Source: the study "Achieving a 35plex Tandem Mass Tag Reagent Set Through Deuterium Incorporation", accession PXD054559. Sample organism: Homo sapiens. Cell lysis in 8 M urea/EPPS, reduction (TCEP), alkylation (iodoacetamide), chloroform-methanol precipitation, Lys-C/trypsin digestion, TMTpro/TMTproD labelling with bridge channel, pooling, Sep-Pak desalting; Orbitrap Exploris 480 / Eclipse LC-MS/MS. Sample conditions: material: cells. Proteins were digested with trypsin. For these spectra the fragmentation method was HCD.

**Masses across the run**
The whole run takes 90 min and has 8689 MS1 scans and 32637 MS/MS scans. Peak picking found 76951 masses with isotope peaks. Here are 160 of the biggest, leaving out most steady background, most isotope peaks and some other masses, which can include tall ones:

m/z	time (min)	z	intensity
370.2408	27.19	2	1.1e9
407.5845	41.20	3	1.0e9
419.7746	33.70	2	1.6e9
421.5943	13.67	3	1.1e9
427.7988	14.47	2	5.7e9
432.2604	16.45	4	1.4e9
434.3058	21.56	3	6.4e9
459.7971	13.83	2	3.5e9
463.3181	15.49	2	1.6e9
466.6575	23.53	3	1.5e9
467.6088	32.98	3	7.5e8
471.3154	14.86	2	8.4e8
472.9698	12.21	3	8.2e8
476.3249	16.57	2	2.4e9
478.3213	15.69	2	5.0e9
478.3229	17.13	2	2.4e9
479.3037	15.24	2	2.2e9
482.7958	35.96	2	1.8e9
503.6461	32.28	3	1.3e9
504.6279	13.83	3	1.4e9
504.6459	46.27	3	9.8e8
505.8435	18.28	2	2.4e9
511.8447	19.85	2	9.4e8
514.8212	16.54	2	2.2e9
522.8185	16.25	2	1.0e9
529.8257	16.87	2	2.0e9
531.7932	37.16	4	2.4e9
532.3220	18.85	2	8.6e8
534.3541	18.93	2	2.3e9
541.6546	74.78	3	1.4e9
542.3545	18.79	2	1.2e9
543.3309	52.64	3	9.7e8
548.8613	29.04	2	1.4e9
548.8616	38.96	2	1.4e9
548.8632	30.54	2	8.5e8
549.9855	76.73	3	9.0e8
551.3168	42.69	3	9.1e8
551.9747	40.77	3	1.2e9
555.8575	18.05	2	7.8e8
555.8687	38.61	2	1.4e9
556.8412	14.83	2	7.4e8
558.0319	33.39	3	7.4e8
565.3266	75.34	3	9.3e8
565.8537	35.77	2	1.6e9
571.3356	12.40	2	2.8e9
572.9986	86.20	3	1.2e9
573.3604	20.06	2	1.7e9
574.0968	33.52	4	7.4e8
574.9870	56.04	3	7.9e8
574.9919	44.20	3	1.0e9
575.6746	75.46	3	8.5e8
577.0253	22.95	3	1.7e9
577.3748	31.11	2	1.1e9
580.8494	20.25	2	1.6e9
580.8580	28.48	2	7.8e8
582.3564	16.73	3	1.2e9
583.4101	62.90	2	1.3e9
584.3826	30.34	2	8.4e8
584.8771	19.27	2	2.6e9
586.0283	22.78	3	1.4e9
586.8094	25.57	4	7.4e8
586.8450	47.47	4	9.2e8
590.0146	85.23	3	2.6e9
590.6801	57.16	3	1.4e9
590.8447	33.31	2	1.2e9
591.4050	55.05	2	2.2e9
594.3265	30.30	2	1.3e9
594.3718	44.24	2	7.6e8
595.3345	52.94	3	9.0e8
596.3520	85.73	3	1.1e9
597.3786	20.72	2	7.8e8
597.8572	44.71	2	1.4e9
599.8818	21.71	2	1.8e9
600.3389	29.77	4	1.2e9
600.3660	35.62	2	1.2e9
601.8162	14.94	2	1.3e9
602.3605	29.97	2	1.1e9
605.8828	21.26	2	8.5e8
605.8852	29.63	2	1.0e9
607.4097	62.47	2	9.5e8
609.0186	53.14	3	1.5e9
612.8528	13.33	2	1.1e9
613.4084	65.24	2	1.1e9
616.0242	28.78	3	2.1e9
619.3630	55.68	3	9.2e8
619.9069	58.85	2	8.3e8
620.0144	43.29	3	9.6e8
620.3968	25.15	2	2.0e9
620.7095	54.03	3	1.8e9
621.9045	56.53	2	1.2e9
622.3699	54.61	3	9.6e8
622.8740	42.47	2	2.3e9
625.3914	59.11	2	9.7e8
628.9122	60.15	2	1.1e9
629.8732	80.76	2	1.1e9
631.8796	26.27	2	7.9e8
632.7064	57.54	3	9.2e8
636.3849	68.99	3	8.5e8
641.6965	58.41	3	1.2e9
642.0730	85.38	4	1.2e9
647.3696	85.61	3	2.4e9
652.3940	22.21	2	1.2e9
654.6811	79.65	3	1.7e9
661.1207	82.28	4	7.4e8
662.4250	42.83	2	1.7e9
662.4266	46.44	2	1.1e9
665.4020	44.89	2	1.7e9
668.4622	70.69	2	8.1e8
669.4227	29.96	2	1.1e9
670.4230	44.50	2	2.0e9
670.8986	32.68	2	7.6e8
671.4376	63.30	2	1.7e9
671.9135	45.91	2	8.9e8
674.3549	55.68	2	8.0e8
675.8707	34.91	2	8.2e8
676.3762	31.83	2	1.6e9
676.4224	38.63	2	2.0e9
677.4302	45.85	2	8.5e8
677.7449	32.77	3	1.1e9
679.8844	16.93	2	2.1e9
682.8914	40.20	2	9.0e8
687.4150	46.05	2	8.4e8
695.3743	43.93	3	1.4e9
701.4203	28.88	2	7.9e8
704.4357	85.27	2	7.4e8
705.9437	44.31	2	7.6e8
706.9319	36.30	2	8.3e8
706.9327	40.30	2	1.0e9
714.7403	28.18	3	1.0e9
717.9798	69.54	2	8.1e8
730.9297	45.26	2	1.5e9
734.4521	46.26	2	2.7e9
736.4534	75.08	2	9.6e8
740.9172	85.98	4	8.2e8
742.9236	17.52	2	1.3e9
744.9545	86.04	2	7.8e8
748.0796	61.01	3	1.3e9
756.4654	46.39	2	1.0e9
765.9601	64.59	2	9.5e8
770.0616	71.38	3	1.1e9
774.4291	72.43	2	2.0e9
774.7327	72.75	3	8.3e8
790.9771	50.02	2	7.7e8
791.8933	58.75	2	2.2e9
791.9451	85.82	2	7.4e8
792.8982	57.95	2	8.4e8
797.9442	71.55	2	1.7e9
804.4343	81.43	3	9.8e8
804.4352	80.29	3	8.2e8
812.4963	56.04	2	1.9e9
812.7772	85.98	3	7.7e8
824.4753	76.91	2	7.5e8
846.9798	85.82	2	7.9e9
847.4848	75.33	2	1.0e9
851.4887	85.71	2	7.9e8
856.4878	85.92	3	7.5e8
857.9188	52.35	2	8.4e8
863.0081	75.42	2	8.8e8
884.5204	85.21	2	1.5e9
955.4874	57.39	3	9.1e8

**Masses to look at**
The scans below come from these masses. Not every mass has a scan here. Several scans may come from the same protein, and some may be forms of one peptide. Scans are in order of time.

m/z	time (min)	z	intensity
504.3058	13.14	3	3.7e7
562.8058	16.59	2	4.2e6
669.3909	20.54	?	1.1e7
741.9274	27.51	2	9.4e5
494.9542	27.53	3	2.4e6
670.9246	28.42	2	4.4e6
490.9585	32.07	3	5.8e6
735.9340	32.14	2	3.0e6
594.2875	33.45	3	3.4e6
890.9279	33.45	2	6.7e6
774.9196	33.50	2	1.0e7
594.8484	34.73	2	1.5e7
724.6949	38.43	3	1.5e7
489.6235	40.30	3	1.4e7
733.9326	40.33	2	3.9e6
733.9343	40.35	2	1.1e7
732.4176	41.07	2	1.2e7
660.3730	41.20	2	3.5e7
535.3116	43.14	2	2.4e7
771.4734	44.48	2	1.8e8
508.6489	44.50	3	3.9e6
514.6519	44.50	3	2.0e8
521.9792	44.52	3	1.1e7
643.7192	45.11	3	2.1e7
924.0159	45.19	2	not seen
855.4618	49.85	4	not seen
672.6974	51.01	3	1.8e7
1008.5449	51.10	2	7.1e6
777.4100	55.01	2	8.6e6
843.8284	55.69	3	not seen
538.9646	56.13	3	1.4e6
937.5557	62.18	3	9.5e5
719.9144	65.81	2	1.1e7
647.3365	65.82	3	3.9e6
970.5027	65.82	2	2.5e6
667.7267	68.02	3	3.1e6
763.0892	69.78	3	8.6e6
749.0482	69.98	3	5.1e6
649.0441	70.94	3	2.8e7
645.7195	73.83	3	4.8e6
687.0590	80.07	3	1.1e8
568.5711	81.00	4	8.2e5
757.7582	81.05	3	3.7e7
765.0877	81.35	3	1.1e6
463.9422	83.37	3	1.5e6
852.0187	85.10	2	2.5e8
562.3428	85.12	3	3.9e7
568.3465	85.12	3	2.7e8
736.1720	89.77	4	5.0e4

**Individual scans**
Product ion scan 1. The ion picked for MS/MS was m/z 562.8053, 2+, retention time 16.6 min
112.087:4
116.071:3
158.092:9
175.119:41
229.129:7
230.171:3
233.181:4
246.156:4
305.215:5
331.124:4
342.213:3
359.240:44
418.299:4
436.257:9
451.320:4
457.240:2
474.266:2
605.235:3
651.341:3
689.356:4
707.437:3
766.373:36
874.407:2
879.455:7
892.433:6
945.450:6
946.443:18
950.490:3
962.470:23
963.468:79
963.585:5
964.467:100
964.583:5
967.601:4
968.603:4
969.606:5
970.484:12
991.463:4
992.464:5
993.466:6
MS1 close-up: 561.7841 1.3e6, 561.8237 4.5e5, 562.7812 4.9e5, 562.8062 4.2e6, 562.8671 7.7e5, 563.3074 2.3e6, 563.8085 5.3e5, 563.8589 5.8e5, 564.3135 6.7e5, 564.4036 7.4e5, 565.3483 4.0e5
Top candidate: [TMTpro]-MQSDLAR (98%)
Protein: Periplakin (PPL, O60437)
Annotated peaks: 112.087 immonium R-NH3, 158.092 y1-NH3, 175.119 y1, 229.129 y2-NH3, 246.156 y2, 305.215 whole tag, 331.124 int(QSD), 342.213 y3-NH3, 359.240 y3, 436.257 b1, 457.240 y4-NH3, 474.266 y4, 651.341 b3, 689.356 y6, 766.373 b4, 879.455 b5, 950.490 b6

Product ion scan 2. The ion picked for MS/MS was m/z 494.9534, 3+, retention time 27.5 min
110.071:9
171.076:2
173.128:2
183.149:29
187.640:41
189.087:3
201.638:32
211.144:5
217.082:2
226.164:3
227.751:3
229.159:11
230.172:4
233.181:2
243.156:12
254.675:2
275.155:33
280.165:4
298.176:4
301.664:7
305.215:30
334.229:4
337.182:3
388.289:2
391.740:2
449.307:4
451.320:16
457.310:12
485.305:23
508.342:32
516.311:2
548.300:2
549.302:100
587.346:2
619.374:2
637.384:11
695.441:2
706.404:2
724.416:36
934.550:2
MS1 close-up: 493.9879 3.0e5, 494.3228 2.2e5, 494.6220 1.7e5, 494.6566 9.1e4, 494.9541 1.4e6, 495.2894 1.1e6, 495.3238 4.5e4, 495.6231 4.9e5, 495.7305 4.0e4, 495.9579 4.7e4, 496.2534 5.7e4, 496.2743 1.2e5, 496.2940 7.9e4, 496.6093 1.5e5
Top candidate: [TMTpro]-PM[Oxidation]PLSEGK[TMTpro] (98%)
Protein: Bcl-2-like protein 13 (BCL2L13, Q9BXK5)
Annotated peaks: 183.149 int(PL-CO), 189.087 int(SE-CO), 211.144 int(PL), 217.082 int(SE), 226.164 y1^2+, 254.675 y2^2+, 280.165 int(PLS-H2O), 298.176 int(PLS), 305.215 whole tag, 451.320 y1, 485.305 b2-CH4SO, 508.342 y2, 549.302 b2, 619.374 y3-H2O, 637.384 y3, 695.441 b4-CH4SO, 706.404 y4-H2O, 724.416 y4, 934.550 y6

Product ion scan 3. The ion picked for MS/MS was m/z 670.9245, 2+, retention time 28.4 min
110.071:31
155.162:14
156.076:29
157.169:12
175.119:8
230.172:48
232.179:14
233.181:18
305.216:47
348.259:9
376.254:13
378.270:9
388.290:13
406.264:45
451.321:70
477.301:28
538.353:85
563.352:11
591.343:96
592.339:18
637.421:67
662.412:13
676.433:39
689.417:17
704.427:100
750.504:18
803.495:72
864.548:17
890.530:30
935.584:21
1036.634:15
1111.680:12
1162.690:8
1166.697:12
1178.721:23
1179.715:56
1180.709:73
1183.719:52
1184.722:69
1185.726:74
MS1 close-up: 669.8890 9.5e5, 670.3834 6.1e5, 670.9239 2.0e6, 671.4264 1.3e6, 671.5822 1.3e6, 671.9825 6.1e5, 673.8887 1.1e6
Top candidate: [TMTpro]-TANIVSK[TMTpro] (99%)
Protein: Very large A-kinase anchor protein (CRYBG3, Q68DQ2)
Annotated peaks: 305.216 whole tag, 378.270 a1, 406.264 b1, 451.321 y1, 477.301 b2, 538.353 y2, 563.352 a3, 591.343 b3, 637.421 y3, 662.412 precursor-NH3^2+, 676.433 a4, 704.427 b4, 750.504 y4, 803.495 b5, 864.548 y5, 890.530 b6, 935.584 y6

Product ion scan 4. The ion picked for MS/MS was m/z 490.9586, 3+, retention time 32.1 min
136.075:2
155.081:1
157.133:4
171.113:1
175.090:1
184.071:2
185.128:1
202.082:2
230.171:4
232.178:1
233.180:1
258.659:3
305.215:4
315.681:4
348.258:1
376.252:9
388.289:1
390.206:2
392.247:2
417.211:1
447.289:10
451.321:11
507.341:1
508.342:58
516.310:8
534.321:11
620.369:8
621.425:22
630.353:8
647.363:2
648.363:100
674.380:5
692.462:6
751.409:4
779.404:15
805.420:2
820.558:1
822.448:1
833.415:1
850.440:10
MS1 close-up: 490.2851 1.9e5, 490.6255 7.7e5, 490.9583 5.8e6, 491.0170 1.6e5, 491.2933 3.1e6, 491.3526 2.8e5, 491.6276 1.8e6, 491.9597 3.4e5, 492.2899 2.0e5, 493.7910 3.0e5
Top candidate: [TMTpro]-AASNMALGK[TMTpro] (99%)
Protein: Serine/threonine-protein phosphatase 5 (PPP5C, P53041)
Annotated peaks: 157.133 int(AL-CO), 171.113 int(LG), 184.071 int(SN-H2O), 185.128 int(AL), 202.082 int(SN), 305.215 whole tag, 348.258 a1, 376.252 b1, 447.289 b2, 451.321 y1, 508.342 y2, 516.310 b3-H2O, 534.321 b3, 620.369 a4, 621.425 y3, 630.353 b4-H2O, 648.363 b4, 692.462 y4, 751.409 a5, 779.404 b5, 822.448 a6, 833.415 b6-NH3, 850.440 b6

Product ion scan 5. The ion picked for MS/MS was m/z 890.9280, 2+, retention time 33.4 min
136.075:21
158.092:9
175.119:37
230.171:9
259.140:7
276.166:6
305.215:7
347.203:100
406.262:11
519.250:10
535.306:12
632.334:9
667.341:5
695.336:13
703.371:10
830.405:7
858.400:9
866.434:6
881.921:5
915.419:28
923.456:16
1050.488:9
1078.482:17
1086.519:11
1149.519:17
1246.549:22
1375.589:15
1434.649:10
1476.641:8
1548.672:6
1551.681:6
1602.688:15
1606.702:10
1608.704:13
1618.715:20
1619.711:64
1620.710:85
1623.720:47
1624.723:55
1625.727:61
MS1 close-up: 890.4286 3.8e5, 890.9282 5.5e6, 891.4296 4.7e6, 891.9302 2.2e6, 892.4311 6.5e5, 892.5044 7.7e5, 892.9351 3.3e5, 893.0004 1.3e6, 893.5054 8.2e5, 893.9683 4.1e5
Top candidate: [TMTpro]-TEC[Carbamidomethyl]YGYALGDATR (99%)
Protein: Serine/threonine-protein phosphatase 5 (PPP5C, P53041)
Annotated peaks: 136.075 immonium Y, 158.092 y1-NH3, 175.119 y1, 259.140 y2-NH3, 276.166 y2, 305.215 whole tag, 347.203 y3, 406.262 b1, 519.250 y5, 535.306 b2, 632.334 y6, 667.341 a3, 695.336 b3, 703.371 y7, 830.405 a4, 858.400 b4, 866.434 y8, 881.921 precursor-H2O^2+, 915.419 b5, 923.456 y9, 1050.488 a6, 1078.482 b6, 1086.519 y10, 1149.519 b7, 1246.549 y11, 1375.589 y12, 1434.649 b10

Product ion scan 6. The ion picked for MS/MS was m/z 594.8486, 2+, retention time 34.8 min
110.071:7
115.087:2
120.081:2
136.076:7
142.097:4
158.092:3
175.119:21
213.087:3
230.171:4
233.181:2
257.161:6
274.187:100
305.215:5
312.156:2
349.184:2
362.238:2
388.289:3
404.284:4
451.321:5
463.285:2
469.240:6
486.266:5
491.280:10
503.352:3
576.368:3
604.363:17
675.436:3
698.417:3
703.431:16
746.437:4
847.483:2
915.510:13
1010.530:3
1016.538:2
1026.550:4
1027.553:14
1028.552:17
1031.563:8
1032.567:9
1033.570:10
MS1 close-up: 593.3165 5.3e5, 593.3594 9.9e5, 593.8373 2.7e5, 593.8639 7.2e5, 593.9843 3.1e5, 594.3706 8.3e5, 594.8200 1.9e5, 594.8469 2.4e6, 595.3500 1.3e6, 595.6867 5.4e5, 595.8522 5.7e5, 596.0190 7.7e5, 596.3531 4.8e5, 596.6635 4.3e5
Top candidate: [TMTpro]-GELVPDVR (99%)
Protein: Centrosomal protein POC5 (POC5, Q8NA72)
Annotated peaks: 158.092 y1-NH3, 175.119 y1, 213.087 int(PD), 257.161 y2-NH3, 274.187 y2, 305.215 whole tag, 312.156 int(VPD), 362.238 b1, 463.285 a2, 469.240 y4-NH3, 486.266 y4, 491.280 b2, 576.368 a3, 604.363 b3, 675.436 a4, 698.417 y6, 703.431 b4, 915.510 b6

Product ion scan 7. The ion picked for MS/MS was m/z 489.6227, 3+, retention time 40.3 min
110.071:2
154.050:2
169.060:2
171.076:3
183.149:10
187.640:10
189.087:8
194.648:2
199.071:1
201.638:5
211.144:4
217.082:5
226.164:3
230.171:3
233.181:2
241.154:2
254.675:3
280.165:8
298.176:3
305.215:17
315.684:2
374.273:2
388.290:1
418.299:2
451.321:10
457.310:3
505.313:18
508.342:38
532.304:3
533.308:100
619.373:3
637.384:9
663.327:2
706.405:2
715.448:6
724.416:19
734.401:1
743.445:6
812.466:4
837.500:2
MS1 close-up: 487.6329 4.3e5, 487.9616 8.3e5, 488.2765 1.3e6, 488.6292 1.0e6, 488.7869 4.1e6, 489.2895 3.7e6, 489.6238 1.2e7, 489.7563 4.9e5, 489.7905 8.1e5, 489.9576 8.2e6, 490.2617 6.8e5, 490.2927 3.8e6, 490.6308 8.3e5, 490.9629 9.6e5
Compared with scan 2, the neutral mass is about 15.99 Da lighter. Recurring here: that scan's y1, y1^2+, y2, y2^2+, y3 and y4. Shifted by that mass: that scan's b2 to 533.308.
Top candidate: [TMTpro]-PMPLSEGK[TMTpro] (99%)
Protein: Bcl-2-like protein 13 (BCL2L13, Q9BXK5)
Annotated peaks: 183.149 int(PL-CO), 189.087 int(SE-CO), 199.071 int(SE-H2O), 211.144 int(PL), 217.082 int(SE), 226.164 y1^2+, 254.675 y2^2+, 280.165 int(PLS-H2O), 298.176 int(PLS), 305.215 whole tag, 374.273 a1, 451.321 y1, 505.313 a2, 508.342 y2, 533.308 b2, 619.373 y3-H2O, 637.384 y3, 706.405 y4-H2O, 715.448 a4, 724.416 y4, 743.445 b4, 812.466 b5-H2O, 837.500 y5

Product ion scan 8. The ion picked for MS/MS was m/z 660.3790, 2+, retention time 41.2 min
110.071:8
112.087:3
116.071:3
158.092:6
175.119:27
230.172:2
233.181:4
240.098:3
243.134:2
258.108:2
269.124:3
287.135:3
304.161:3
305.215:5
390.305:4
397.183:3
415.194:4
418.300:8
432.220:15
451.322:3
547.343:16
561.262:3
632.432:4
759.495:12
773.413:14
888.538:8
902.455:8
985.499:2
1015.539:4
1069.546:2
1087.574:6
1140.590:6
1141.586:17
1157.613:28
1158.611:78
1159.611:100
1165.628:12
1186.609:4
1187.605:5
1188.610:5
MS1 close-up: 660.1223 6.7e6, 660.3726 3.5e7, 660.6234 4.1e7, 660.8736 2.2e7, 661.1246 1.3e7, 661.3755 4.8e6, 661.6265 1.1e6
Top candidate: [TMTpro]-LELVEQER (99%)
Protein: Periplakin (PPL, O60437)
Annotated peaks: 112.087 immonium R-NH3, 158.092 y1-NH3, 175.119 y1, 287.135 y2-NH3, 304.161 y2, 305.215 whole tag, 390.305 a1, 415.194 y3-NH3, 418.300 b1, 432.220 y3, 547.343 b2, 561.262 y4, 632.432 a3, 759.495 b4, 773.413 y6, 888.538 b5, 902.455 y7

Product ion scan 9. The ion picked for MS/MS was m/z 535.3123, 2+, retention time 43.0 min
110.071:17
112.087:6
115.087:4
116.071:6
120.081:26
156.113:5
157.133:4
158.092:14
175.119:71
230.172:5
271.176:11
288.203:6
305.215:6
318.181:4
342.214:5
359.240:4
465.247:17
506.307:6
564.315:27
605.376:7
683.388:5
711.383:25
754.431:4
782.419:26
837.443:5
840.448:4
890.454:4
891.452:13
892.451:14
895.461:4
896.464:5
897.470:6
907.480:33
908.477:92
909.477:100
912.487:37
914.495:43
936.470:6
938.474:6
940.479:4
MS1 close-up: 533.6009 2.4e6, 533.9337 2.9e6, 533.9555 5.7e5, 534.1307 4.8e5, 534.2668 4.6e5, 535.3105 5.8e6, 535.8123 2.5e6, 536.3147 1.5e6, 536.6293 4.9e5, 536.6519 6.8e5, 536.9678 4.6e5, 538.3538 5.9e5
Top candidate: [TMTpro]-AGMFAIR (95%)
Protein: 26S proteasome regulatory subunit 10B (PSMC6, P62333) (or a close relative)
Annotated peaks: 112.087 immonium R-NH3, 120.081 immonium F, 158.092 y1-NH3, 175.119 y1, 271.176 y2-NH3, 288.203 y2, 305.215 whole tag, 342.214 y3-NH3, 359.240 y3, 506.307 y4, 564.315 b3, 683.388 a4, 711.383 b4, 782.419 b5

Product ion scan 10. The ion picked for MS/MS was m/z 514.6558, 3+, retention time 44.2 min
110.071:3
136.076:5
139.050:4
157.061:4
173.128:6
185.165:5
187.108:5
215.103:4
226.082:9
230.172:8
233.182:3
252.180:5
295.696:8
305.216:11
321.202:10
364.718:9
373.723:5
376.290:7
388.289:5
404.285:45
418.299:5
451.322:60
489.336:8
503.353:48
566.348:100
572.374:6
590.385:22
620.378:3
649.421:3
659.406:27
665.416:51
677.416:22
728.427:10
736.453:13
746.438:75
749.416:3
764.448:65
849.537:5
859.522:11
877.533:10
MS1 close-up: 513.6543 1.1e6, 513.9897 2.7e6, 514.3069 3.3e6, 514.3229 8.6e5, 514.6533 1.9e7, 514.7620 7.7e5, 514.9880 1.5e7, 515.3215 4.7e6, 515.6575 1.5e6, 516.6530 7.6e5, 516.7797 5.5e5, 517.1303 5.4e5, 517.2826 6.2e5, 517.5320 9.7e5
Top candidate: [TMTpro]-VVSSSIVDK[TMTpro] (90%)
Protein: 26S proteasome regulatory subunit 10B (PSMC6, P62333)
Annotated peaks: 187.108 int(VS), 215.103 int(VD), 305.216 whole tag, 376.290 a1, 404.285 b1, 451.322 y1, 503.353 b2, 566.348 y2, 572.374 b3-H2O, 590.385 b3, 649.421 a4, 659.406 b4-H2O, 665.416 y3, 677.416 b4, 736.453 a5, 746.438 b5-H2O, 764.448 b5, 849.537 a6, 859.522 b6-H2O, 877.533 b6

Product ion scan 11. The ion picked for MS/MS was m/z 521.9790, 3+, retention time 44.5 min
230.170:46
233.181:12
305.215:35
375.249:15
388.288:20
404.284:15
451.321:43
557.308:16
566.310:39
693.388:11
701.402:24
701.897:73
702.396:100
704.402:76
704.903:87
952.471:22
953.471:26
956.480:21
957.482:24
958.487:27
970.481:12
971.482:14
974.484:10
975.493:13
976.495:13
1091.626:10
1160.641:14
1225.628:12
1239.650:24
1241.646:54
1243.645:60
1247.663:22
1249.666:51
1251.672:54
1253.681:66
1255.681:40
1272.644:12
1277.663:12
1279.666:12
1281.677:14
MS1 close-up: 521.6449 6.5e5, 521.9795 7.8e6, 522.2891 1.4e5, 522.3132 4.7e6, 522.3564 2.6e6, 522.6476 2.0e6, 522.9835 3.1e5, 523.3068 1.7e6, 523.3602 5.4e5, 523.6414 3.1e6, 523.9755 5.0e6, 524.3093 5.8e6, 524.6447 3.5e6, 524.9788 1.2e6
Top candidate: no confident match

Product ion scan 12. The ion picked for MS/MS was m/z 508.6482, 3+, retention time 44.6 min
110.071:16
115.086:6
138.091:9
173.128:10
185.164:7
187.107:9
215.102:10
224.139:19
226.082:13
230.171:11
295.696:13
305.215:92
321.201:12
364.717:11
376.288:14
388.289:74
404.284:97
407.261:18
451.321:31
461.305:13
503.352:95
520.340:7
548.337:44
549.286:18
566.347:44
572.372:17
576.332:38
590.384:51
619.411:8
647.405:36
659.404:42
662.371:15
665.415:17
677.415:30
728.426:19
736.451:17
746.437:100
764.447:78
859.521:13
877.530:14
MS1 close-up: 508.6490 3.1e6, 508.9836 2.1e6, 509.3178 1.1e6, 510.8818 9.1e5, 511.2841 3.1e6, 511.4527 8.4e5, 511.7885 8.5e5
Top candidate: none found

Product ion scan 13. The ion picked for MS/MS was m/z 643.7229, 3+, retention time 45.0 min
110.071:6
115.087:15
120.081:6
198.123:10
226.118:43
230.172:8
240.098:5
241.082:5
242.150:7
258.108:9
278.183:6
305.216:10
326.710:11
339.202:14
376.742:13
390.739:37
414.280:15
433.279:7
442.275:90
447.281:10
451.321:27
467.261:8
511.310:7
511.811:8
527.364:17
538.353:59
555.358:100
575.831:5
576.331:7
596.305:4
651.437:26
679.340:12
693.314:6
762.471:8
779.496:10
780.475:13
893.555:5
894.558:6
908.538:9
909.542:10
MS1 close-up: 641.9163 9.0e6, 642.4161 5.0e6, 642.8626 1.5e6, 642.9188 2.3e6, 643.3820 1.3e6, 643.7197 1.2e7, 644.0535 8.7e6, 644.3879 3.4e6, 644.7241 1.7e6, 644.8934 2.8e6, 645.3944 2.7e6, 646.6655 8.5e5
Top candidate: [TMTpro]-HIPQLQEQLSK[TMTpro] (90%)
Protein: Rho guanine nucleotide exchange factor 12 (ARHGEF12, Q9NZN5)
Annotated peaks: 110.071 immonium H, 198.123 int(PQ-CO), 226.118 int(PQ), 240.098 int(QE-H2O), 242.150 int(QL), 258.108 int(QE), 278.183 b2^2+, 305.216 whole tag, 326.710 b3^2+, 339.202 int(IPQ), 390.739 b4^2+, 414.280 a1, 442.275 b1, 447.281 b5^2+, 451.321 y1, 467.261 int(PQLQ), 511.310 b6^2+, 511.811 b6^2+ M+1, 527.364 a2, 538.353 y2, 555.358 b2, 575.831 b7^2+, 576.331 b7^2+ M+1, 596.305 int(PQLQE), 651.437 y3, 779.496 y4, 780.475 b4, 893.555 b5, 894.558 b5 M+1, 908.538 y5, 909.542 y5 M+1

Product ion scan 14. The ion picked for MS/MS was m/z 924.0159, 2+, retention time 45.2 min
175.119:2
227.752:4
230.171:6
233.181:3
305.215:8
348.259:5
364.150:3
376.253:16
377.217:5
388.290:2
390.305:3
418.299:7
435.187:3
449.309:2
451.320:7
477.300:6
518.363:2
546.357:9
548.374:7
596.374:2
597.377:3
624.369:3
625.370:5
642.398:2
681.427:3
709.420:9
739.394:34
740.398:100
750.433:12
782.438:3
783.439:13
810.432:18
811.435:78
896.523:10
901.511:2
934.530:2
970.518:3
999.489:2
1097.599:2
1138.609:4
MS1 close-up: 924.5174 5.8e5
Top candidate: [TMTpro]-LQYPAGYPSDK[TMTpro] (99%)
Protein: E3 ubiquitin-protein ligase UHRF2 (UHRF2, Q96PU4)
Annotated peaks: 305.215 whole tag, 390.305 a1, 418.299 b1, 451.320 y1, 518.363 a2, 546.357 b2, 681.427 a3, 709.420 b3, 750.433 y4, 934.530 b6, 970.518 y6, 1097.599 b7, 1138.609 y8

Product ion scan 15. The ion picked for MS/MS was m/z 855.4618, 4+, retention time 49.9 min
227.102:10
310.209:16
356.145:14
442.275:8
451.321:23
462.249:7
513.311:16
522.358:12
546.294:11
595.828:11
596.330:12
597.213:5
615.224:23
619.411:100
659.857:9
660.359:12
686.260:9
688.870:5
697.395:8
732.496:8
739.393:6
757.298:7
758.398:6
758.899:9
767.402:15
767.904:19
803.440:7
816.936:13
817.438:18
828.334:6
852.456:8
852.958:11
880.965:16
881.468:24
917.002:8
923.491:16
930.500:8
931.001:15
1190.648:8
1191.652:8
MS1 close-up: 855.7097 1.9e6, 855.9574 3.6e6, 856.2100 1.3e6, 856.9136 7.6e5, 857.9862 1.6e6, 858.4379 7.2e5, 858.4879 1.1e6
Top candidate: [TMTpro]-HAPSPEPAVQGTGVAGVPEESGDAAAIPAK[TMTpro] (99%)
Protein: Uracil-DNA glycosylase (UNG, P13051)
Annotated peaks: 227.102 int(PE), 310.209 y3^2+, 356.145 int(PEE), 442.275 b1, 451.321 y1, 462.249 b6^2+, 513.311 b2, 522.358 y2, 546.294 b8^2+, 595.828 b9^2+, 596.330 b9^2+ M+1, 615.224 int(PEESGD), 619.411 y3, 659.857 b10^2+, 660.359 b10^2+ M+1, 697.395 b4, 732.496 y4, 758.398 b13-H2O^2+, 758.899 b13-H2O^2+ M+1, 767.402 b13^2+, 767.904 b13^2+ M+1, 816.936 b14^2+, 817.438 b14^2+ M+1, 852.456 b15^2+, 852.958 b15^2+ M+1, 880.965 b16^2+, 881.468 b16^2+ M+1, 923.491 b6, 930.500 b17^2+, 931.001 b17^2+ M+1, 1190.648 b9, 1191.652 b9 M+1

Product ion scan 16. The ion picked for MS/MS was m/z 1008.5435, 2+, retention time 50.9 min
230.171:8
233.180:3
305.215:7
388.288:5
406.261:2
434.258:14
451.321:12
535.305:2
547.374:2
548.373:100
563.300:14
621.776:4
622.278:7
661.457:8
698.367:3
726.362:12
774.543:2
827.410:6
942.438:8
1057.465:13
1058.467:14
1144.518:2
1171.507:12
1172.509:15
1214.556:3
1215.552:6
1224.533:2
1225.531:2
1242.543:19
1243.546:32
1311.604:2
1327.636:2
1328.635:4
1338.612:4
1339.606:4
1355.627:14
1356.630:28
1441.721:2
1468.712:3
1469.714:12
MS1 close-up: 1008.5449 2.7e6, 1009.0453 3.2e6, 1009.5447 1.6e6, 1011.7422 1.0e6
Top candidate: [TMTpro]-EEYTDDNALIPK[TMTpro] (99%)
Protein: E3 ubiquitin-protein ligase RBBP6 (RBBP6, Q7Z6E9)
Annotated peaks: 305.215 whole tag, 406.261 a1, 434.258 b1, 451.321 y1, 535.305 a2, 548.373 y2, 563.300 b2, 661.457 y3, 698.367 a3, 726.362 b3, 774.543 y4, 827.410 b4, 942.438 b5, 1057.465 b6, 1058.467 b6 M+1, 1171.507 b7, 1172.509 b7 M+1, 1214.556 a8, 1224.533 b8-H2O, 1225.531 b8-H2O M+1, 1242.543 b8, 1327.636 a9, 1328.635 a9 M+1, 1338.612 b9-NH3, 1339.606 b9-NH3 M+1, 1355.627 b9, 1468.712 b10

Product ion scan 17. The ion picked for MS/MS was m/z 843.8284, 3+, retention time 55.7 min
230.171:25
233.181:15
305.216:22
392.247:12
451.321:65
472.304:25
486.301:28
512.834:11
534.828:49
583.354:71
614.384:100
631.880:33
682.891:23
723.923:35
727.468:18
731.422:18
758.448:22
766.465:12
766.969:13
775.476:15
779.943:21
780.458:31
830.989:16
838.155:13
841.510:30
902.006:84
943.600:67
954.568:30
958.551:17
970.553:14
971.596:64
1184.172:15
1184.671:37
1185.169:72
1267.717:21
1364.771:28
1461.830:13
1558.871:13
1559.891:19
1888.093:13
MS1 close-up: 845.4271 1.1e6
Top candidate: [TMTpro]-SVQRPVPPPPSLENIYK[TMTpro] (99%)
Protein: Uracil-DNA glycosylase (UNG, P13051)
Annotated peaks: 305.216 whole tag, 392.247 b1, 451.321 y1, 486.301 b6^2+, 534.828 b7^2+, 583.354 b8^2+, 614.384 y2, 631.880 b9^2+, 682.891 y9^2+, 723.923 b11^2+, 727.468 y3, 731.422 y10^2+, 758.448 b4-NH3, 775.476 b4, 779.943 y11^2+, 780.458 b12^2+, 838.155 precursor-NH3^3+, 841.510 y4, 902.006 b14^2+, 943.600 a6, 954.568 b6-NH3, 958.551 b15^2+, 970.553 y5, 971.596 b6, 1267.717 y8, 1364.771 y9, 1461.830 y10, 1558.871 y11

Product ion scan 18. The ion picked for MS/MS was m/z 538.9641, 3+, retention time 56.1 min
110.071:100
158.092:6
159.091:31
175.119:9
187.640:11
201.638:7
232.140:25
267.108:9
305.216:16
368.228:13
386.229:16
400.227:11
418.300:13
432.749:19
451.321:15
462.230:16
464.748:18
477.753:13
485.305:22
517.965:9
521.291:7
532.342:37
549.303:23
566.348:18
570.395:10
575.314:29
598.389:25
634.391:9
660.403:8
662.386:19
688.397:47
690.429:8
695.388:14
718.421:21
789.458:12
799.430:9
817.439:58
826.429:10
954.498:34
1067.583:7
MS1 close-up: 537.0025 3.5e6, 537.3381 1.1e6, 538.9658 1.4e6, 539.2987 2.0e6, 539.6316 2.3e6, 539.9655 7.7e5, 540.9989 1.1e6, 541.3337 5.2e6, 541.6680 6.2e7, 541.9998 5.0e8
Top candidate: [TMTpro]-INWAMEDK[TMTpro] (99%)
Protein: Thioredoxin-like protein 4A (TXNL4A, P83876)
Annotated peaks: 159.091 immonium W, 305.216 whole tag, 418.300 b1, 451.321 y1, 532.342 b2, 566.348 y2, 690.429 a3, 695.388 y3, 718.421 b3, 789.458 b4, 826.429 y4

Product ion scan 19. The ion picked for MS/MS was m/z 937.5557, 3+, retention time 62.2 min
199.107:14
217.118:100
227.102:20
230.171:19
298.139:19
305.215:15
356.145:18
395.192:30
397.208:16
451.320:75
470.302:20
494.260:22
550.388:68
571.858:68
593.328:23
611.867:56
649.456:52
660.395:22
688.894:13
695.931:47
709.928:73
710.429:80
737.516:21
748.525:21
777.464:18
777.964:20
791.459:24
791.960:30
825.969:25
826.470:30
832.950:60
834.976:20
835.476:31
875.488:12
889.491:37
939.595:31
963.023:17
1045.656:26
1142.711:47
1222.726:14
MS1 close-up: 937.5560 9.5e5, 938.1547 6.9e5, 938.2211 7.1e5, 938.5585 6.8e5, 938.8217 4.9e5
Top candidate: [TMTpro]-K[TMTpro]LEEGGPVYSPPAEVVVK[TMTpro] (99%)
Protein: Mitochondrial proton/calcium exchanger protein (LETM1, O95202)
Annotated peaks: 298.139 int(PAE), 305.215 whole tag, 395.192 int(PPAE), 397.208 int(PAEV), 451.320 y1, 494.260 int(PPAEV), 550.388 y2, 571.858 y8^2+, 593.328 int(PPAEVV), 611.867 b6^2+, 649.456 y3, 660.395 b7^2+, 709.928 b8^2+, 710.429 b8^2+ M+1, 737.516 b1, 748.525 y4, 791.459 b9^2+, 791.960 b9^2+ M+1, 825.969 b10-H2O^2+, 826.470 b10-NH3^2+, 834.976 b10^2+, 835.476 b10^2+ M+1, 1045.656 y7, 1142.711 y8, 1222.726 b6

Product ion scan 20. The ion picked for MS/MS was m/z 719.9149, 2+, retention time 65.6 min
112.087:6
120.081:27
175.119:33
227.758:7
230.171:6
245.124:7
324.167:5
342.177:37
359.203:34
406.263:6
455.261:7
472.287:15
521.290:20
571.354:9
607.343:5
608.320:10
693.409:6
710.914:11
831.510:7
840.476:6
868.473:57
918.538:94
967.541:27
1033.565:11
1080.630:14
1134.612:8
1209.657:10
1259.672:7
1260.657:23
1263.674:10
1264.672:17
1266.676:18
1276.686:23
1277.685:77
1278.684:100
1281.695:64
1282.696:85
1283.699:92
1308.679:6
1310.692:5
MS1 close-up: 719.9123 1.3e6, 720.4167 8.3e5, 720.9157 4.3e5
Top candidate: [TMTpro]-TDSLFVLPSR (99%)
Protein: E3 ubiquitin-protein ligase RBBP6 (RBBP6, Q7Z6E9)
Annotated peaks: 112.087 immonium R-NH3, 120.081 immonium F, 175.119 y1, 245.124 y2-NH3, 342.177 y3-NH3, 359.203 y3, 406.263 b1, 455.261 y4-NH3, 472.287 y4, 521.290 b2, 571.354 y5, 608.320 b3, 710.914 precursor-H2O^2+, 831.510 y7, 840.476 a5, 868.473 b5, 918.538 y8, 967.541 b6, 1033.565 y9, 1080.630 b7

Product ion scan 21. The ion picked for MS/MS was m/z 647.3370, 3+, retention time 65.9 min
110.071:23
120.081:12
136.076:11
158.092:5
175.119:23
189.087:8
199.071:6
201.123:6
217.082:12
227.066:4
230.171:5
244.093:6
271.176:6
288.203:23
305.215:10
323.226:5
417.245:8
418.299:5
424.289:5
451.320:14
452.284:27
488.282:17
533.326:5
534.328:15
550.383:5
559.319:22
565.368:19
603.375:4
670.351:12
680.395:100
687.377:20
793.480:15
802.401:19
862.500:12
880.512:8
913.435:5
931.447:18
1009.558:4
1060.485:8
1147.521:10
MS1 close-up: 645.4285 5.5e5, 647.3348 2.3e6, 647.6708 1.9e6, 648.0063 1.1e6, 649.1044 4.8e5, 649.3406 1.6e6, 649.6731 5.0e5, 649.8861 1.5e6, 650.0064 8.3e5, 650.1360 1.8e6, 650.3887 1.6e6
Top candidate: [TMTpro]-FIDISEEDQAAELR (99%)
Protein: Eukaryotic translation initiation factor 3 subunit M (EIF3M, Q7L2H7)
Annotated peaks: 120.081 immonium F, 158.092 y1-NH3, 175.119 y1, 189.087 int(SE-CO), 199.071 int(SE-H2O), 201.123 int(IS), 217.082 int(SE), 244.093 int(DQ), 271.176 y2-NH3, 288.203 y2, 305.215 whole tag, 417.245 y3, 424.289 a1, 452.284 b1, 488.282 y4, 559.319 y5, 565.368 b2, 670.351 y6-NH3, 680.395 b3, 687.377 y6, 793.480 b4, 802.401 y7, 862.500 b5-H2O, 880.512 b5, 913.435 y8-H2O, 931.447 y8, 1009.558 b6, 1060.485 y9, 1147.521 y10

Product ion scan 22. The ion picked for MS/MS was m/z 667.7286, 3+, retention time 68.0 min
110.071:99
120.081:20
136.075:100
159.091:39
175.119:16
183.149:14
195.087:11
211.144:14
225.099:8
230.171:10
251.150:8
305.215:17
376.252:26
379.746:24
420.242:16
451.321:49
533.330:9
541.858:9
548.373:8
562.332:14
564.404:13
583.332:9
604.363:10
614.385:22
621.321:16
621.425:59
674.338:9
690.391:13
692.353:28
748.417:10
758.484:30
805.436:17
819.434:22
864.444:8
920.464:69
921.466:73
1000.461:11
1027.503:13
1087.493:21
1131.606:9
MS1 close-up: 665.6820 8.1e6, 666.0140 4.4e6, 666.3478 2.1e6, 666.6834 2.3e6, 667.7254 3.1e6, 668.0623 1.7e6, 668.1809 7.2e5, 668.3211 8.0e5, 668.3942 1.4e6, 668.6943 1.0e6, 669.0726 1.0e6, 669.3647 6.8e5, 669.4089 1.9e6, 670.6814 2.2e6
Top candidate: [TMTpro]-DNSALDPIIHGLK[TMTpro] (99%)
Protein: Receptor-type tyrosine-protein phosphatase gamma (PTPRG, P23470)
Annotated peaks: 110.071 immonium H, 183.149 int(PI-CO), 195.087 int(HG), 211.144 int(PI), 251.150 int(IH), 305.215 whole tag, 379.746 y4^2+, 420.242 b1, 451.321 y1, 564.404 y2, 621.321 b3, 621.425 y3, 674.338 b4-H2O, 692.353 b4, 758.484 y4, 805.436 b5, 920.464 b6, 921.466 b6 M+1

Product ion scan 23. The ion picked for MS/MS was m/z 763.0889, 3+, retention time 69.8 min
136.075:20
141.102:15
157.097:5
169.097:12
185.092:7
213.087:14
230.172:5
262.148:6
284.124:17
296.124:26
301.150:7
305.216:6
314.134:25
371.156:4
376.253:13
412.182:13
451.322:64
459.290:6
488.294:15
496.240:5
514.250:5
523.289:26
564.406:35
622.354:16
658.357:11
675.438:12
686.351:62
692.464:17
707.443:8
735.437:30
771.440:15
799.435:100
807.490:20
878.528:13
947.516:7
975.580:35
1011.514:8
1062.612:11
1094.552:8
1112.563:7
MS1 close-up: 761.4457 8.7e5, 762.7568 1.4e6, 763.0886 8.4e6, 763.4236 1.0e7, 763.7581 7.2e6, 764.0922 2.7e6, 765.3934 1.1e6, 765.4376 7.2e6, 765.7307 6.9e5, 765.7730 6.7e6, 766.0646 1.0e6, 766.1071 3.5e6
Top candidate: [TMTpro]-AM[Oxidation]YLPDTLSPADQLK[TMTpro] (99%)
Protein: Mitochondrial proton/calcium exchanger protein (LETM1, O95202)
Annotated peaks: 136.075 immonium Y, 141.102 int(PA-CO), 157.097 int(SP-CO), 169.097 int(PA), 185.092 int(SP), 213.087 int(PD), 284.124 int(PAD), 296.124 int(PDT-H2O), 305.216 whole tag, 314.134 int(PDT), 371.156 int(SPAD), 376.253 b1, 412.182 int(PADQ), 451.322 y1, 459.290 b2-CH4SO, 488.294 y6^2+, 514.250 int(PDTLS), 523.289 b2, 564.406 y2, 622.354 b3-CH4SO, 658.357 a3, 675.438 y3-NH3, 686.351 b3, 692.464 y3, 735.437 b4-CH4SO, 771.440 a4, 799.435 b4, 807.490 y4, 878.528 y5, 947.516 b6-CH4SO, 975.580 y6, 1011.514 b6, 1062.612 y7, 1094.552 b7-H2O, 1112.563 b7

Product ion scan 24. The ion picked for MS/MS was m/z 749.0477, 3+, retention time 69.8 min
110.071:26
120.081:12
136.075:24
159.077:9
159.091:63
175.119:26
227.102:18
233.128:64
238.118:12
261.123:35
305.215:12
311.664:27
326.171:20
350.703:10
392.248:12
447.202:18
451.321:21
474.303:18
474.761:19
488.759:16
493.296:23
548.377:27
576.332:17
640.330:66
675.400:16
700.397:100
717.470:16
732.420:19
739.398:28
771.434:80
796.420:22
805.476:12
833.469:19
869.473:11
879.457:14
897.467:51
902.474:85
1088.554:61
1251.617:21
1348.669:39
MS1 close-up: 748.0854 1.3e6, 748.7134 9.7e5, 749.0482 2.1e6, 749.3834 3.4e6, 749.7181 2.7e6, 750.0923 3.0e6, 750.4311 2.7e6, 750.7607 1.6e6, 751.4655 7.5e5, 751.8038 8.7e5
Top candidate: [TMTpro]-STM[Oxidation]VGTPYWMAPEVVTR (99%)
Protein: Serine/threonine-protein kinase PAK 2 (PAK2, Q13177) (or a close relative)
Annotated peaks: 136.075 immonium Y, 159.077 int(GT), 159.091 immonium W, 175.119 y1, 227.102 int(PE), 233.128 int(PY-CO), 261.123 int(PY), 305.215 whole tag, 326.171 int(PEV), 350.703 y6^2+, 392.248 b1, 447.202 int(PYW), 474.303 y4, 493.296 b2, 576.332 b3-CH4SO, 640.330 b3, 675.400 b4-CH4SO, 700.397 y6, 732.420 b5-CH4SO, 739.398 b4, 771.434 y7, 796.420 b5, 833.469 b6-CH4SO, 869.473 a6, 879.457 b6-H2O, 897.467 b6, 902.474 y8, 1088.554 y9, 1251.617 y10, 1348.669 y11

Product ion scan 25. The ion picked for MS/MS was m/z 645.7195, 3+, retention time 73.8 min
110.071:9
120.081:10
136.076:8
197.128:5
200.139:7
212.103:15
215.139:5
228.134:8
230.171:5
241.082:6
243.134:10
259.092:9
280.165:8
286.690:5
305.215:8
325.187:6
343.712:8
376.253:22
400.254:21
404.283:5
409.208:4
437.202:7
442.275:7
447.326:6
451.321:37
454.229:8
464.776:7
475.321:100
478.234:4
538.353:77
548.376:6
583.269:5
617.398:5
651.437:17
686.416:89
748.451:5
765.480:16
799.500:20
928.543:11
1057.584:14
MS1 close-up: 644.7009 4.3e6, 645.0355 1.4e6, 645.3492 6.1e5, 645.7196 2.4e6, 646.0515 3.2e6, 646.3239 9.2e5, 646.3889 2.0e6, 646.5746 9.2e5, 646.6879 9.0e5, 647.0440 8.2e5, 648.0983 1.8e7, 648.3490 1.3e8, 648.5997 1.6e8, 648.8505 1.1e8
Top candidate: [TMTpro]-AVPNLEELNISK[TMTpro] (99%)
Protein: Very large A-kinase anchor protein (CRYBG3, Q68DQ2)
Annotated peaks: 197.128 int(VP), 200.139 int(NL-CO), 212.103 int(PN), 215.139 int(LE-CO), 228.134 int(NL), 241.082 int(EE-H2O), 243.134 int(LE), 259.092 int(EE), 305.215 whole tag, 325.187 int(PNL), 376.253 b1, 447.326 a2, 451.321 y1, 454.229 int(PNLE), 475.321 b2, 538.353 y2, 583.269 int(PNLEE), 651.437 y3, 686.416 b4, 748.451 y4-NH3, 765.480 y4, 799.500 b5, 928.543 b6, 1057.584 b7

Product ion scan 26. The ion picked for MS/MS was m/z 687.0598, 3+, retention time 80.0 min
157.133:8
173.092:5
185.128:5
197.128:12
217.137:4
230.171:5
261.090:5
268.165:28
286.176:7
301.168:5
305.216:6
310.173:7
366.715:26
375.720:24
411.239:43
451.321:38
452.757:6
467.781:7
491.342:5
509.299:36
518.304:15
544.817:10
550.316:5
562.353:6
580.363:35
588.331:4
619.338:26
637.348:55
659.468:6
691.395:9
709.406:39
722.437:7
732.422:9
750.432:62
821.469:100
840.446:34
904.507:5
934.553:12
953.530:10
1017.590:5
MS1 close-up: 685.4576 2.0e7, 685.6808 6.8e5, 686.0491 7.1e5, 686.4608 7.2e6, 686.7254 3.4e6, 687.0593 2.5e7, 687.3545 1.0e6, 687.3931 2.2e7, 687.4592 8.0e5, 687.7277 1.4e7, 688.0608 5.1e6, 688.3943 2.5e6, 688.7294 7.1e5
Top candidate: [TMTpro]-GTSSIAITALMEEK[TMTpro] (99%)
Protein: E3 ubiquitin-protein ligase RBBP6 (RBBP6, Q7Z6E9)
Annotated peaks: 157.133 int(IA-CO), 173.092 int(TA), 185.128 int(IA), 261.090 int(ME), 268.165 int(AIT-H2O), 286.176 int(AIT), 305.216 whole tag, 451.321 y1, 550.316 b3, 562.353 y2-H2O, 580.363 y2, 619.338 b4-H2O, 637.348 b4, 691.395 y3-H2O, 709.406 y3, 722.437 a5, 732.422 b5-H2O, 750.432 b5, 821.469 b6, 840.446 y4, 934.553 b7, 953.530 y5, 1017.590 b8-H2O

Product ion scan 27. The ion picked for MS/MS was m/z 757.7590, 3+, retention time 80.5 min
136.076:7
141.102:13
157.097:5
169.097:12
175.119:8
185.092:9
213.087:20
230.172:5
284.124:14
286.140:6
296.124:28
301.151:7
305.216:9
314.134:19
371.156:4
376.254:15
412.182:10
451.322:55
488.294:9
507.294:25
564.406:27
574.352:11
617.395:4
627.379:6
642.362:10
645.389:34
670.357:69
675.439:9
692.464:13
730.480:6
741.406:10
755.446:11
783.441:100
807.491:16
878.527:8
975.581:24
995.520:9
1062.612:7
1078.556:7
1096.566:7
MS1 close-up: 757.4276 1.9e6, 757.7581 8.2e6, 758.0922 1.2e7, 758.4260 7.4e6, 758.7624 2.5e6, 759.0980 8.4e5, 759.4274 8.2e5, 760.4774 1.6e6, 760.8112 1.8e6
Against scan 23, this peptide measures about 15.99 Da lighter. Recurring here: scan 23's y1, y2, y3, y4, y5, y6, y6^2+ and y7. Moved by the same mass: that scan's b2 to 507.294, b3 to 670.357, b4 to 783.441, b6 to 995.520, b7 to 1096.566.
Top candidate: [TMTpro]-AMYLPDTLSPADQLK[TMTpro] (99%)
Protein: Mitochondrial proton/calcium exchanger protein (LETM1, O95202)
Annotated peaks: 136.076 immonium Y, 141.102 int(PA-CO), 157.097 int(SP-CO), 169.097 int(PA), 185.092 int(SP), 213.087 int(PD), 284.124 int(PAD), 296.124 int(PDT-H2O), 305.216 whole tag, 314.134 int(PDT), 371.156 int(SPAD), 376.254 b1, 412.182 int(PADQ), 451.322 y1, 488.294 y6^2+, 507.294 b2, 564.406 y2, 642.362 a3, 670.357 b3, 675.439 y3-NH3, 692.464 y3, 755.446 a4, 783.441 b4, 807.491 y4, 878.527 y5, 975.581 y6, 995.520 b6, 1062.612 y7, 1078.556 b7-H2O, 1096.566 b7

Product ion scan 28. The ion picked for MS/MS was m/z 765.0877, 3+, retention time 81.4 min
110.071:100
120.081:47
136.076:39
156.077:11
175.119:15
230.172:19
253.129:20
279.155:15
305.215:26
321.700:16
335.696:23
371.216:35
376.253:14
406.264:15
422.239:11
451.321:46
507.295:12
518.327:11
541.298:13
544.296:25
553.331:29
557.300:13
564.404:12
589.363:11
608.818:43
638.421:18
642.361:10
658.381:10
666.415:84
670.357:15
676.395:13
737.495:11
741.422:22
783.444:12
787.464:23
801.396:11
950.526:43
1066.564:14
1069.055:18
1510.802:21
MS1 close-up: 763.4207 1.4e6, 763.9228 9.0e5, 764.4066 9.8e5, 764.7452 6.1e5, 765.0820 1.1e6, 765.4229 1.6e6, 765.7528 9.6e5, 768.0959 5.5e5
Top candidate: [TMTpro]-AMYLPDTLSPADQLK[TMTpro] plus a sodium ion in place of a proton (+21.982 Da), site not determined (40%)
Protein: Mitochondrial proton/calcium exchanger protein (LETM1, O95202), if the peptide is right
Annotated peaks: 136.076 immonium Y, 305.215 whole tag, 376.253 b1, 451.321 y1, 507.295 b2, 564.404 y2, 642.361 a3, 670.357 b3, 783.444 b4, 1510.802 y11

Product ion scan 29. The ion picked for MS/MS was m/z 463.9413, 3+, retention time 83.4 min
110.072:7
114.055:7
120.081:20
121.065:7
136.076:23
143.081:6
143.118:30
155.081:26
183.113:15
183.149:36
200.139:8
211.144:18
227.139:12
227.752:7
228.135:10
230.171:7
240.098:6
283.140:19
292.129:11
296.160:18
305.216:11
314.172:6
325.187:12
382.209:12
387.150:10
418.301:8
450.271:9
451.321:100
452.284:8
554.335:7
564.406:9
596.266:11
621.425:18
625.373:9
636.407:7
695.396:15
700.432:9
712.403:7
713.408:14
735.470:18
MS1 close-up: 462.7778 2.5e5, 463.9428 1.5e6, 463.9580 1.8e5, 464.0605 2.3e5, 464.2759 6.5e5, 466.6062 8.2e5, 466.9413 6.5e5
Top candidate: [Acetyl]-ALSMPLNGLK[TMTpro] (99%)
Protein: Chloride intracellular channel protein 4 (CLIC4, Q9Y696)
Annotated peaks: 114.055 b1, 227.139 b2, 296.160 b3-H2O, 305.216 whole tag, 314.172 b3, 325.187 int(PLN), 382.209 int(PLNG), 451.321 y1, 564.406 y2, 621.425 y3, 735.470 y4

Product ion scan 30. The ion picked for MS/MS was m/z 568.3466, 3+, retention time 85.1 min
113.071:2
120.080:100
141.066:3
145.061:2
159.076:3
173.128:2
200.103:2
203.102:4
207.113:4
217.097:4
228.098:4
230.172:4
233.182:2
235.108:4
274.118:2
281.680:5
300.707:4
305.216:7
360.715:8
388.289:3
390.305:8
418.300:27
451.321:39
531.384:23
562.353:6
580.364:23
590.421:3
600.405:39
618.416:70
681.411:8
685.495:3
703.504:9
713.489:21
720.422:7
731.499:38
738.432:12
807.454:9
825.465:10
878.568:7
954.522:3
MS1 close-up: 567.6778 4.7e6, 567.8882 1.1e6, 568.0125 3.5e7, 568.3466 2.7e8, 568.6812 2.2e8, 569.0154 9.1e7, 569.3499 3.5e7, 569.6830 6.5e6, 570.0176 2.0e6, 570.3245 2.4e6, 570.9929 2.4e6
Top candidate: [TMTpro]-IISIFSGTEK[TMTpro] (99%)
Protein: Serine/threonine-protein kinase PAK 2 (PAK2, Q13177)
Annotated peaks: 120.080 immonium F, 141.066 int(GT-H2O), 145.061 int(SG), 159.076 int(GT), 207.113 int(FS-CO), 217.097 int(FS-H2O), 235.108 int(FS), 281.680 y2-H2O^2+, 305.216 whole tag, 360.715 y4-H2O^2+, 390.305 a1, 418.300 b1, 451.321 y1, 531.384 b2, 562.353 y2-H2O, 580.364 y2, 590.421 a3, 600.405 b3-H2O, 618.416 b3, 681.411 y3, 703.504 a4, 713.489 b4-H2O, 720.422 y4-H2O, 731.499 b4, 738.432 y4, 807.454 y5-H2O, 825.465 y5, 878.568 b5, 954.522 y6-H2O

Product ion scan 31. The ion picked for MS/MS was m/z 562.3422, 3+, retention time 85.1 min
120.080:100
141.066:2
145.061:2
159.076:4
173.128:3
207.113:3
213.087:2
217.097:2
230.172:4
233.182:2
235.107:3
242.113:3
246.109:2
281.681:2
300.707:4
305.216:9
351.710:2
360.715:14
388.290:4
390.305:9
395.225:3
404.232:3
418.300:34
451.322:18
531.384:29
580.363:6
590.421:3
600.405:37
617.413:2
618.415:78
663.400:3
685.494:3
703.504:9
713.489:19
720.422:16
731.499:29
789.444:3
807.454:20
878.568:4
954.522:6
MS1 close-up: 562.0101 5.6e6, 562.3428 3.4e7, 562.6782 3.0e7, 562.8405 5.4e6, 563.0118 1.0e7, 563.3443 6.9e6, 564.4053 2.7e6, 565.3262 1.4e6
Relative to scan 30, the neutral mass is about 18.01 Da lighter. Shared peaks include scan 30's b1, b2, b3, b4, b5, y1 and y2. Shifted by that mass: that scan's y3 to 663.400, y4 to 720.422, y5 to 807.454.
Top candidate: [TMTpro]-IISIFSGT[Dehydrated]EK[TMTpro] (85%)
Protein: Serine/threonine-protein kinase PAK 2 (PAK2, Q13177)
Annotated peaks: 120.080 immonium F, 141.066 int(GT[Dehydrated]), 145.061 int(SG), 207.113 int(FS-CO), 213.087 int(T[Dehydrated]E), 217.097 int(FS-H2O), 235.107 int(FS), 281.681 y2-H2O^2+, 305.216 whole tag, 351.710 y4-H2O^2+, 360.715 y4^2+, 390.305 a1, 395.225 y5-H2O^2+, 404.232 y5^2+, 418.300 b1, 451.322 y1, 531.384 b2, 580.363 y2, 590.421 a3, 600.405 b3-H2O, 618.415 b3, 663.400 y3, 703.504 a4, 713.489 b4-H2O, 720.422 y4, 731.499 b4, 789.444 y5-H2O, 807.454 y5, 878.568 b5, 954.522 y6

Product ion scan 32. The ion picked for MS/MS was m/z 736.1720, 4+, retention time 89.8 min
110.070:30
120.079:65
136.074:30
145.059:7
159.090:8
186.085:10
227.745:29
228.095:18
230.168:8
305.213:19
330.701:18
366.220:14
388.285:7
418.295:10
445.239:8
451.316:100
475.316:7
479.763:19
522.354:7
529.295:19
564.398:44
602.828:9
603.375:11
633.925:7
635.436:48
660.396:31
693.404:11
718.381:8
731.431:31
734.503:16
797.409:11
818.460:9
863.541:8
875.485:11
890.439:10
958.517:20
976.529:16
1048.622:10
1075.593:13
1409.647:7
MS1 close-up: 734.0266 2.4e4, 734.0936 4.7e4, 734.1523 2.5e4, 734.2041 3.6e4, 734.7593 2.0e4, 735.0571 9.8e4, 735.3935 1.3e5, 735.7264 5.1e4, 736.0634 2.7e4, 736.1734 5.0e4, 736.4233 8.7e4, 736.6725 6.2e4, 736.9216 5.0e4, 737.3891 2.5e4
Top candidate: [TMTpro]-IGQGASGTVFTATDVALGQEVAIK[TMTpro] (99%)
Protein: Serine/threonine-protein kinase PAK 2 (PAK2, Q13177)
Annotated peaks: 120.079 immonium F, 145.059 int(SG), 186.085 int(GQ), 305.213 whole tag, 418.295 b1, 451.316 y1, 475.316 b2, 564.398 y2, 603.375 b3, 635.436 y3, 660.396 b4, 731.431 b5, 734.503 y4, 818.460 b6, 863.541 y5, 875.485 b7, 958.517 b8-H2O, 976.529 b8, 1048.622 y7, 1075.593 b9

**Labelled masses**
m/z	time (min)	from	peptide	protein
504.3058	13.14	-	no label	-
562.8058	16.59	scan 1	[TMTpro]-MQSDLAR	PPL
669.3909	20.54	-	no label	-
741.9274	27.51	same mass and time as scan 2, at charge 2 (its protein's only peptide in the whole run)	[TMTpro]-PM[Oxidation]PLSEGK[TMTpro]	BCL2L13 (rests on one peptide)
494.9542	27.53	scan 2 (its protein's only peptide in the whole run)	[TMTpro]-PM[Oxidation]PLSEGK[TMTpro]	BCL2L13 (rests on one peptide)
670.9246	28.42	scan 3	[TMTpro]-TANIVSK[TMTpro]	CRYBG3
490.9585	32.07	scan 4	[TMTpro]-AASNMALGK[TMTpro]	PPP5C
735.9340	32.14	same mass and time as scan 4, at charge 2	[TMTpro]-AASNMALGK[TMTpro]	PPP5C
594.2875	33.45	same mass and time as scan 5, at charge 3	[TMTpro]-TEC[Carbamidomethyl]YGYALGDATR	PPP5C
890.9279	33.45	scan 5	[TMTpro]-TEC[Carbamidomethyl]YGYALGDATR	PPP5C
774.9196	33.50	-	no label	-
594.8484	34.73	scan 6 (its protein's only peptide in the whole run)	[TMTpro]-GELVPDVR	POC5 (rests on one peptide)
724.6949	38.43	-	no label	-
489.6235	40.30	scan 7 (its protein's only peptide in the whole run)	[TMTpro]-PMPLSEGK[TMTpro]	BCL2L13 (rests on one peptide)
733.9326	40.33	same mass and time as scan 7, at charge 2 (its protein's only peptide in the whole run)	[TMTpro]-PMPLSEGK[TMTpro]	BCL2L13 (rests on one peptide)
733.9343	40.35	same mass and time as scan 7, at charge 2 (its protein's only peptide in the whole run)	[TMTpro]-PMPLSEGK[TMTpro]	BCL2L13 (rests on one peptide)
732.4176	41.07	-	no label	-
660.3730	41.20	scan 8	[TMTpro]-LELVEQER	PPL
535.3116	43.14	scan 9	[TMTpro]-AGMFAIR	PSMC6 (or a close relative)
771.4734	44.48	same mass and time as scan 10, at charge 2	[TMTpro]-VVSSSIVDK[TMTpro]	PSMC6
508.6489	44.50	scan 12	no label	-
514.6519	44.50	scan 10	[TMTpro]-VVSSSIVDK[TMTpro]	PSMC6
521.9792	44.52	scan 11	no label	-
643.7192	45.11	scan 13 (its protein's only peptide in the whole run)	[TMTpro]-HIPQLQEQLSK[TMTpro]	ARHGEF12 (rests on one peptide)
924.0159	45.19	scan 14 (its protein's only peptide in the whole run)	[TMTpro]-LQYPAGYPSDK[TMTpro]	UHRF2 (rests on one peptide)
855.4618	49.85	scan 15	[TMTpro]-HAPSPEPAVQGTGVAGVPEESGDAAAIPAK[TMTpro]	UNG
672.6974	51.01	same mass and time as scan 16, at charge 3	[TMTpro]-EEYTDDNALIPK[TMTpro]	RBBP6
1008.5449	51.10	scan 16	[TMTpro]-EEYTDDNALIPK[TMTpro]	RBBP6
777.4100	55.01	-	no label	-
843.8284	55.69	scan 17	[TMTpro]-SVQRPVPPPPSLENIYK[TMTpro]	UNG
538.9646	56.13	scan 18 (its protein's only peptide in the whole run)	[TMTpro]-INWAMEDK[TMTpro]	TXNL4A (rests on one peptide)
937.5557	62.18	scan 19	[TMTpro]-K[TMTpro]LEEGGPVYSPPAEVVVK[TMTpro]	LETM1
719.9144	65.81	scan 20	[TMTpro]-TDSLFVLPSR	RBBP6
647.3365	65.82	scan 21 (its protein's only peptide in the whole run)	[TMTpro]-FIDISEEDQAAELR	EIF3M (rests on one peptide)
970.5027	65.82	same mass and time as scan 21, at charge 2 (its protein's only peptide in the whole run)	[TMTpro]-FIDISEEDQAAELR	EIF3M (rests on one peptide)
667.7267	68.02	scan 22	[TMTpro]-DNSALDPIIHGLK[TMTpro]	PTPRG
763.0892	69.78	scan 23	[TMTpro]-AM[Oxidation]YLPDTLSPADQLK[TMTpro]	LETM1
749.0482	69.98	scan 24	[TMTpro]-STM[Oxidation]VGTPYWMAPEVVTR	PAK2 (or a close relative)
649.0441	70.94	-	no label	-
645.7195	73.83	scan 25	[TMTpro]-AVPNLEELNISK[TMTpro]	CRYBG3
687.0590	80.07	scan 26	[TMTpro]-GTSSIAITALMEEK[TMTpro]	RBBP6
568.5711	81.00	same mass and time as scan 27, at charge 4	[TMTpro]-AMYLPDTLSPADQLK[TMTpro]	LETM1
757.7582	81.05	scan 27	[TMTpro]-AMYLPDTLSPADQLK[TMTpro]	LETM1
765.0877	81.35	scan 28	[TMTpro]-AMYLPDTLSPADQLK[TMTpro] and a sodium ion in place of a proton (+21.982 Da), position not fixed by the fragments (only a guess)	LETM1, if the peptide is right
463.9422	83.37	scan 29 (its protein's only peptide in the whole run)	[Acetyl]-ALSMPLNGLK[TMTpro]	CLIC4 (rests on one peptide)
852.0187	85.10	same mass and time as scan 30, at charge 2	[TMTpro]-IISIFSGTEK[TMTpro]	PAK2
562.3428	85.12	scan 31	[TMTpro]-IISIFSGT[Dehydrated]EK[TMTpro]	PAK2
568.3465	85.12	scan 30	[TMTpro]-IISIFSGTEK[TMTpro]	PAK2
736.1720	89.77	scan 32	[TMTpro]-IGQGASGTVFTATDVALGQEVAIK[TMTpro]	PAK2

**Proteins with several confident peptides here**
- Scans 1 and 8: 2 peptides of Periplakin (PPL, O60437). These scans cover residues 52-58 and 1193-1200 of its 1756 residues.
- Scans 3 and 25: 2 peptides of Very large A-kinase anchor protein (CRYBG3, Q68DQ2). These scans cover residues 809-815 and 2409-2420 of its 2970 residues.
- Scans 4 and 5: 2 peptides of Serine/threonine-protein phosphatase 5 (PPP5C, P53041). These scans cover residues 75-87 and 103-111 of its 499 residues.
- Scans 9 and 10: 2 peptides of 26S proteasome regulatory subunit 10B (PSMC6, P62333). These scans cover residues 198-206 and 350-356 of its 389 residues. 1 of the peptides could also come from a close relative.
- Scans 15 and 17: 2 peptides of Uracil-DNA glycosylase (UNG, P13051). These scans cover residues 20-49 and 168-184 of its 313 residues.
- Scans 16, 20 and 26: 3 peptides of E3 ubiquitin-protein ligase RBBP6 (RBBP6, Q7Z6E9). These scans cover residues 55-66, 449-462 and 971-980 of its 1792 residues.
- Scans 19, 23 and 27: 2 peptides of Mitochondrial proton/calcium exchanger protein (LETM1, O95202). These scans cover residues 133-150 and 420-434 of its 739 residues. Scan 28 may belong here too.
- Scans 24, 30, 31 and 32: 3 peptides of Serine/threonine-protein kinase PAK 2 (PAK2, Q13177). These scans cover residues 53-62, 255-278 and 401-417 of its 524 residues. 1 of the peptides could also come from a close relative.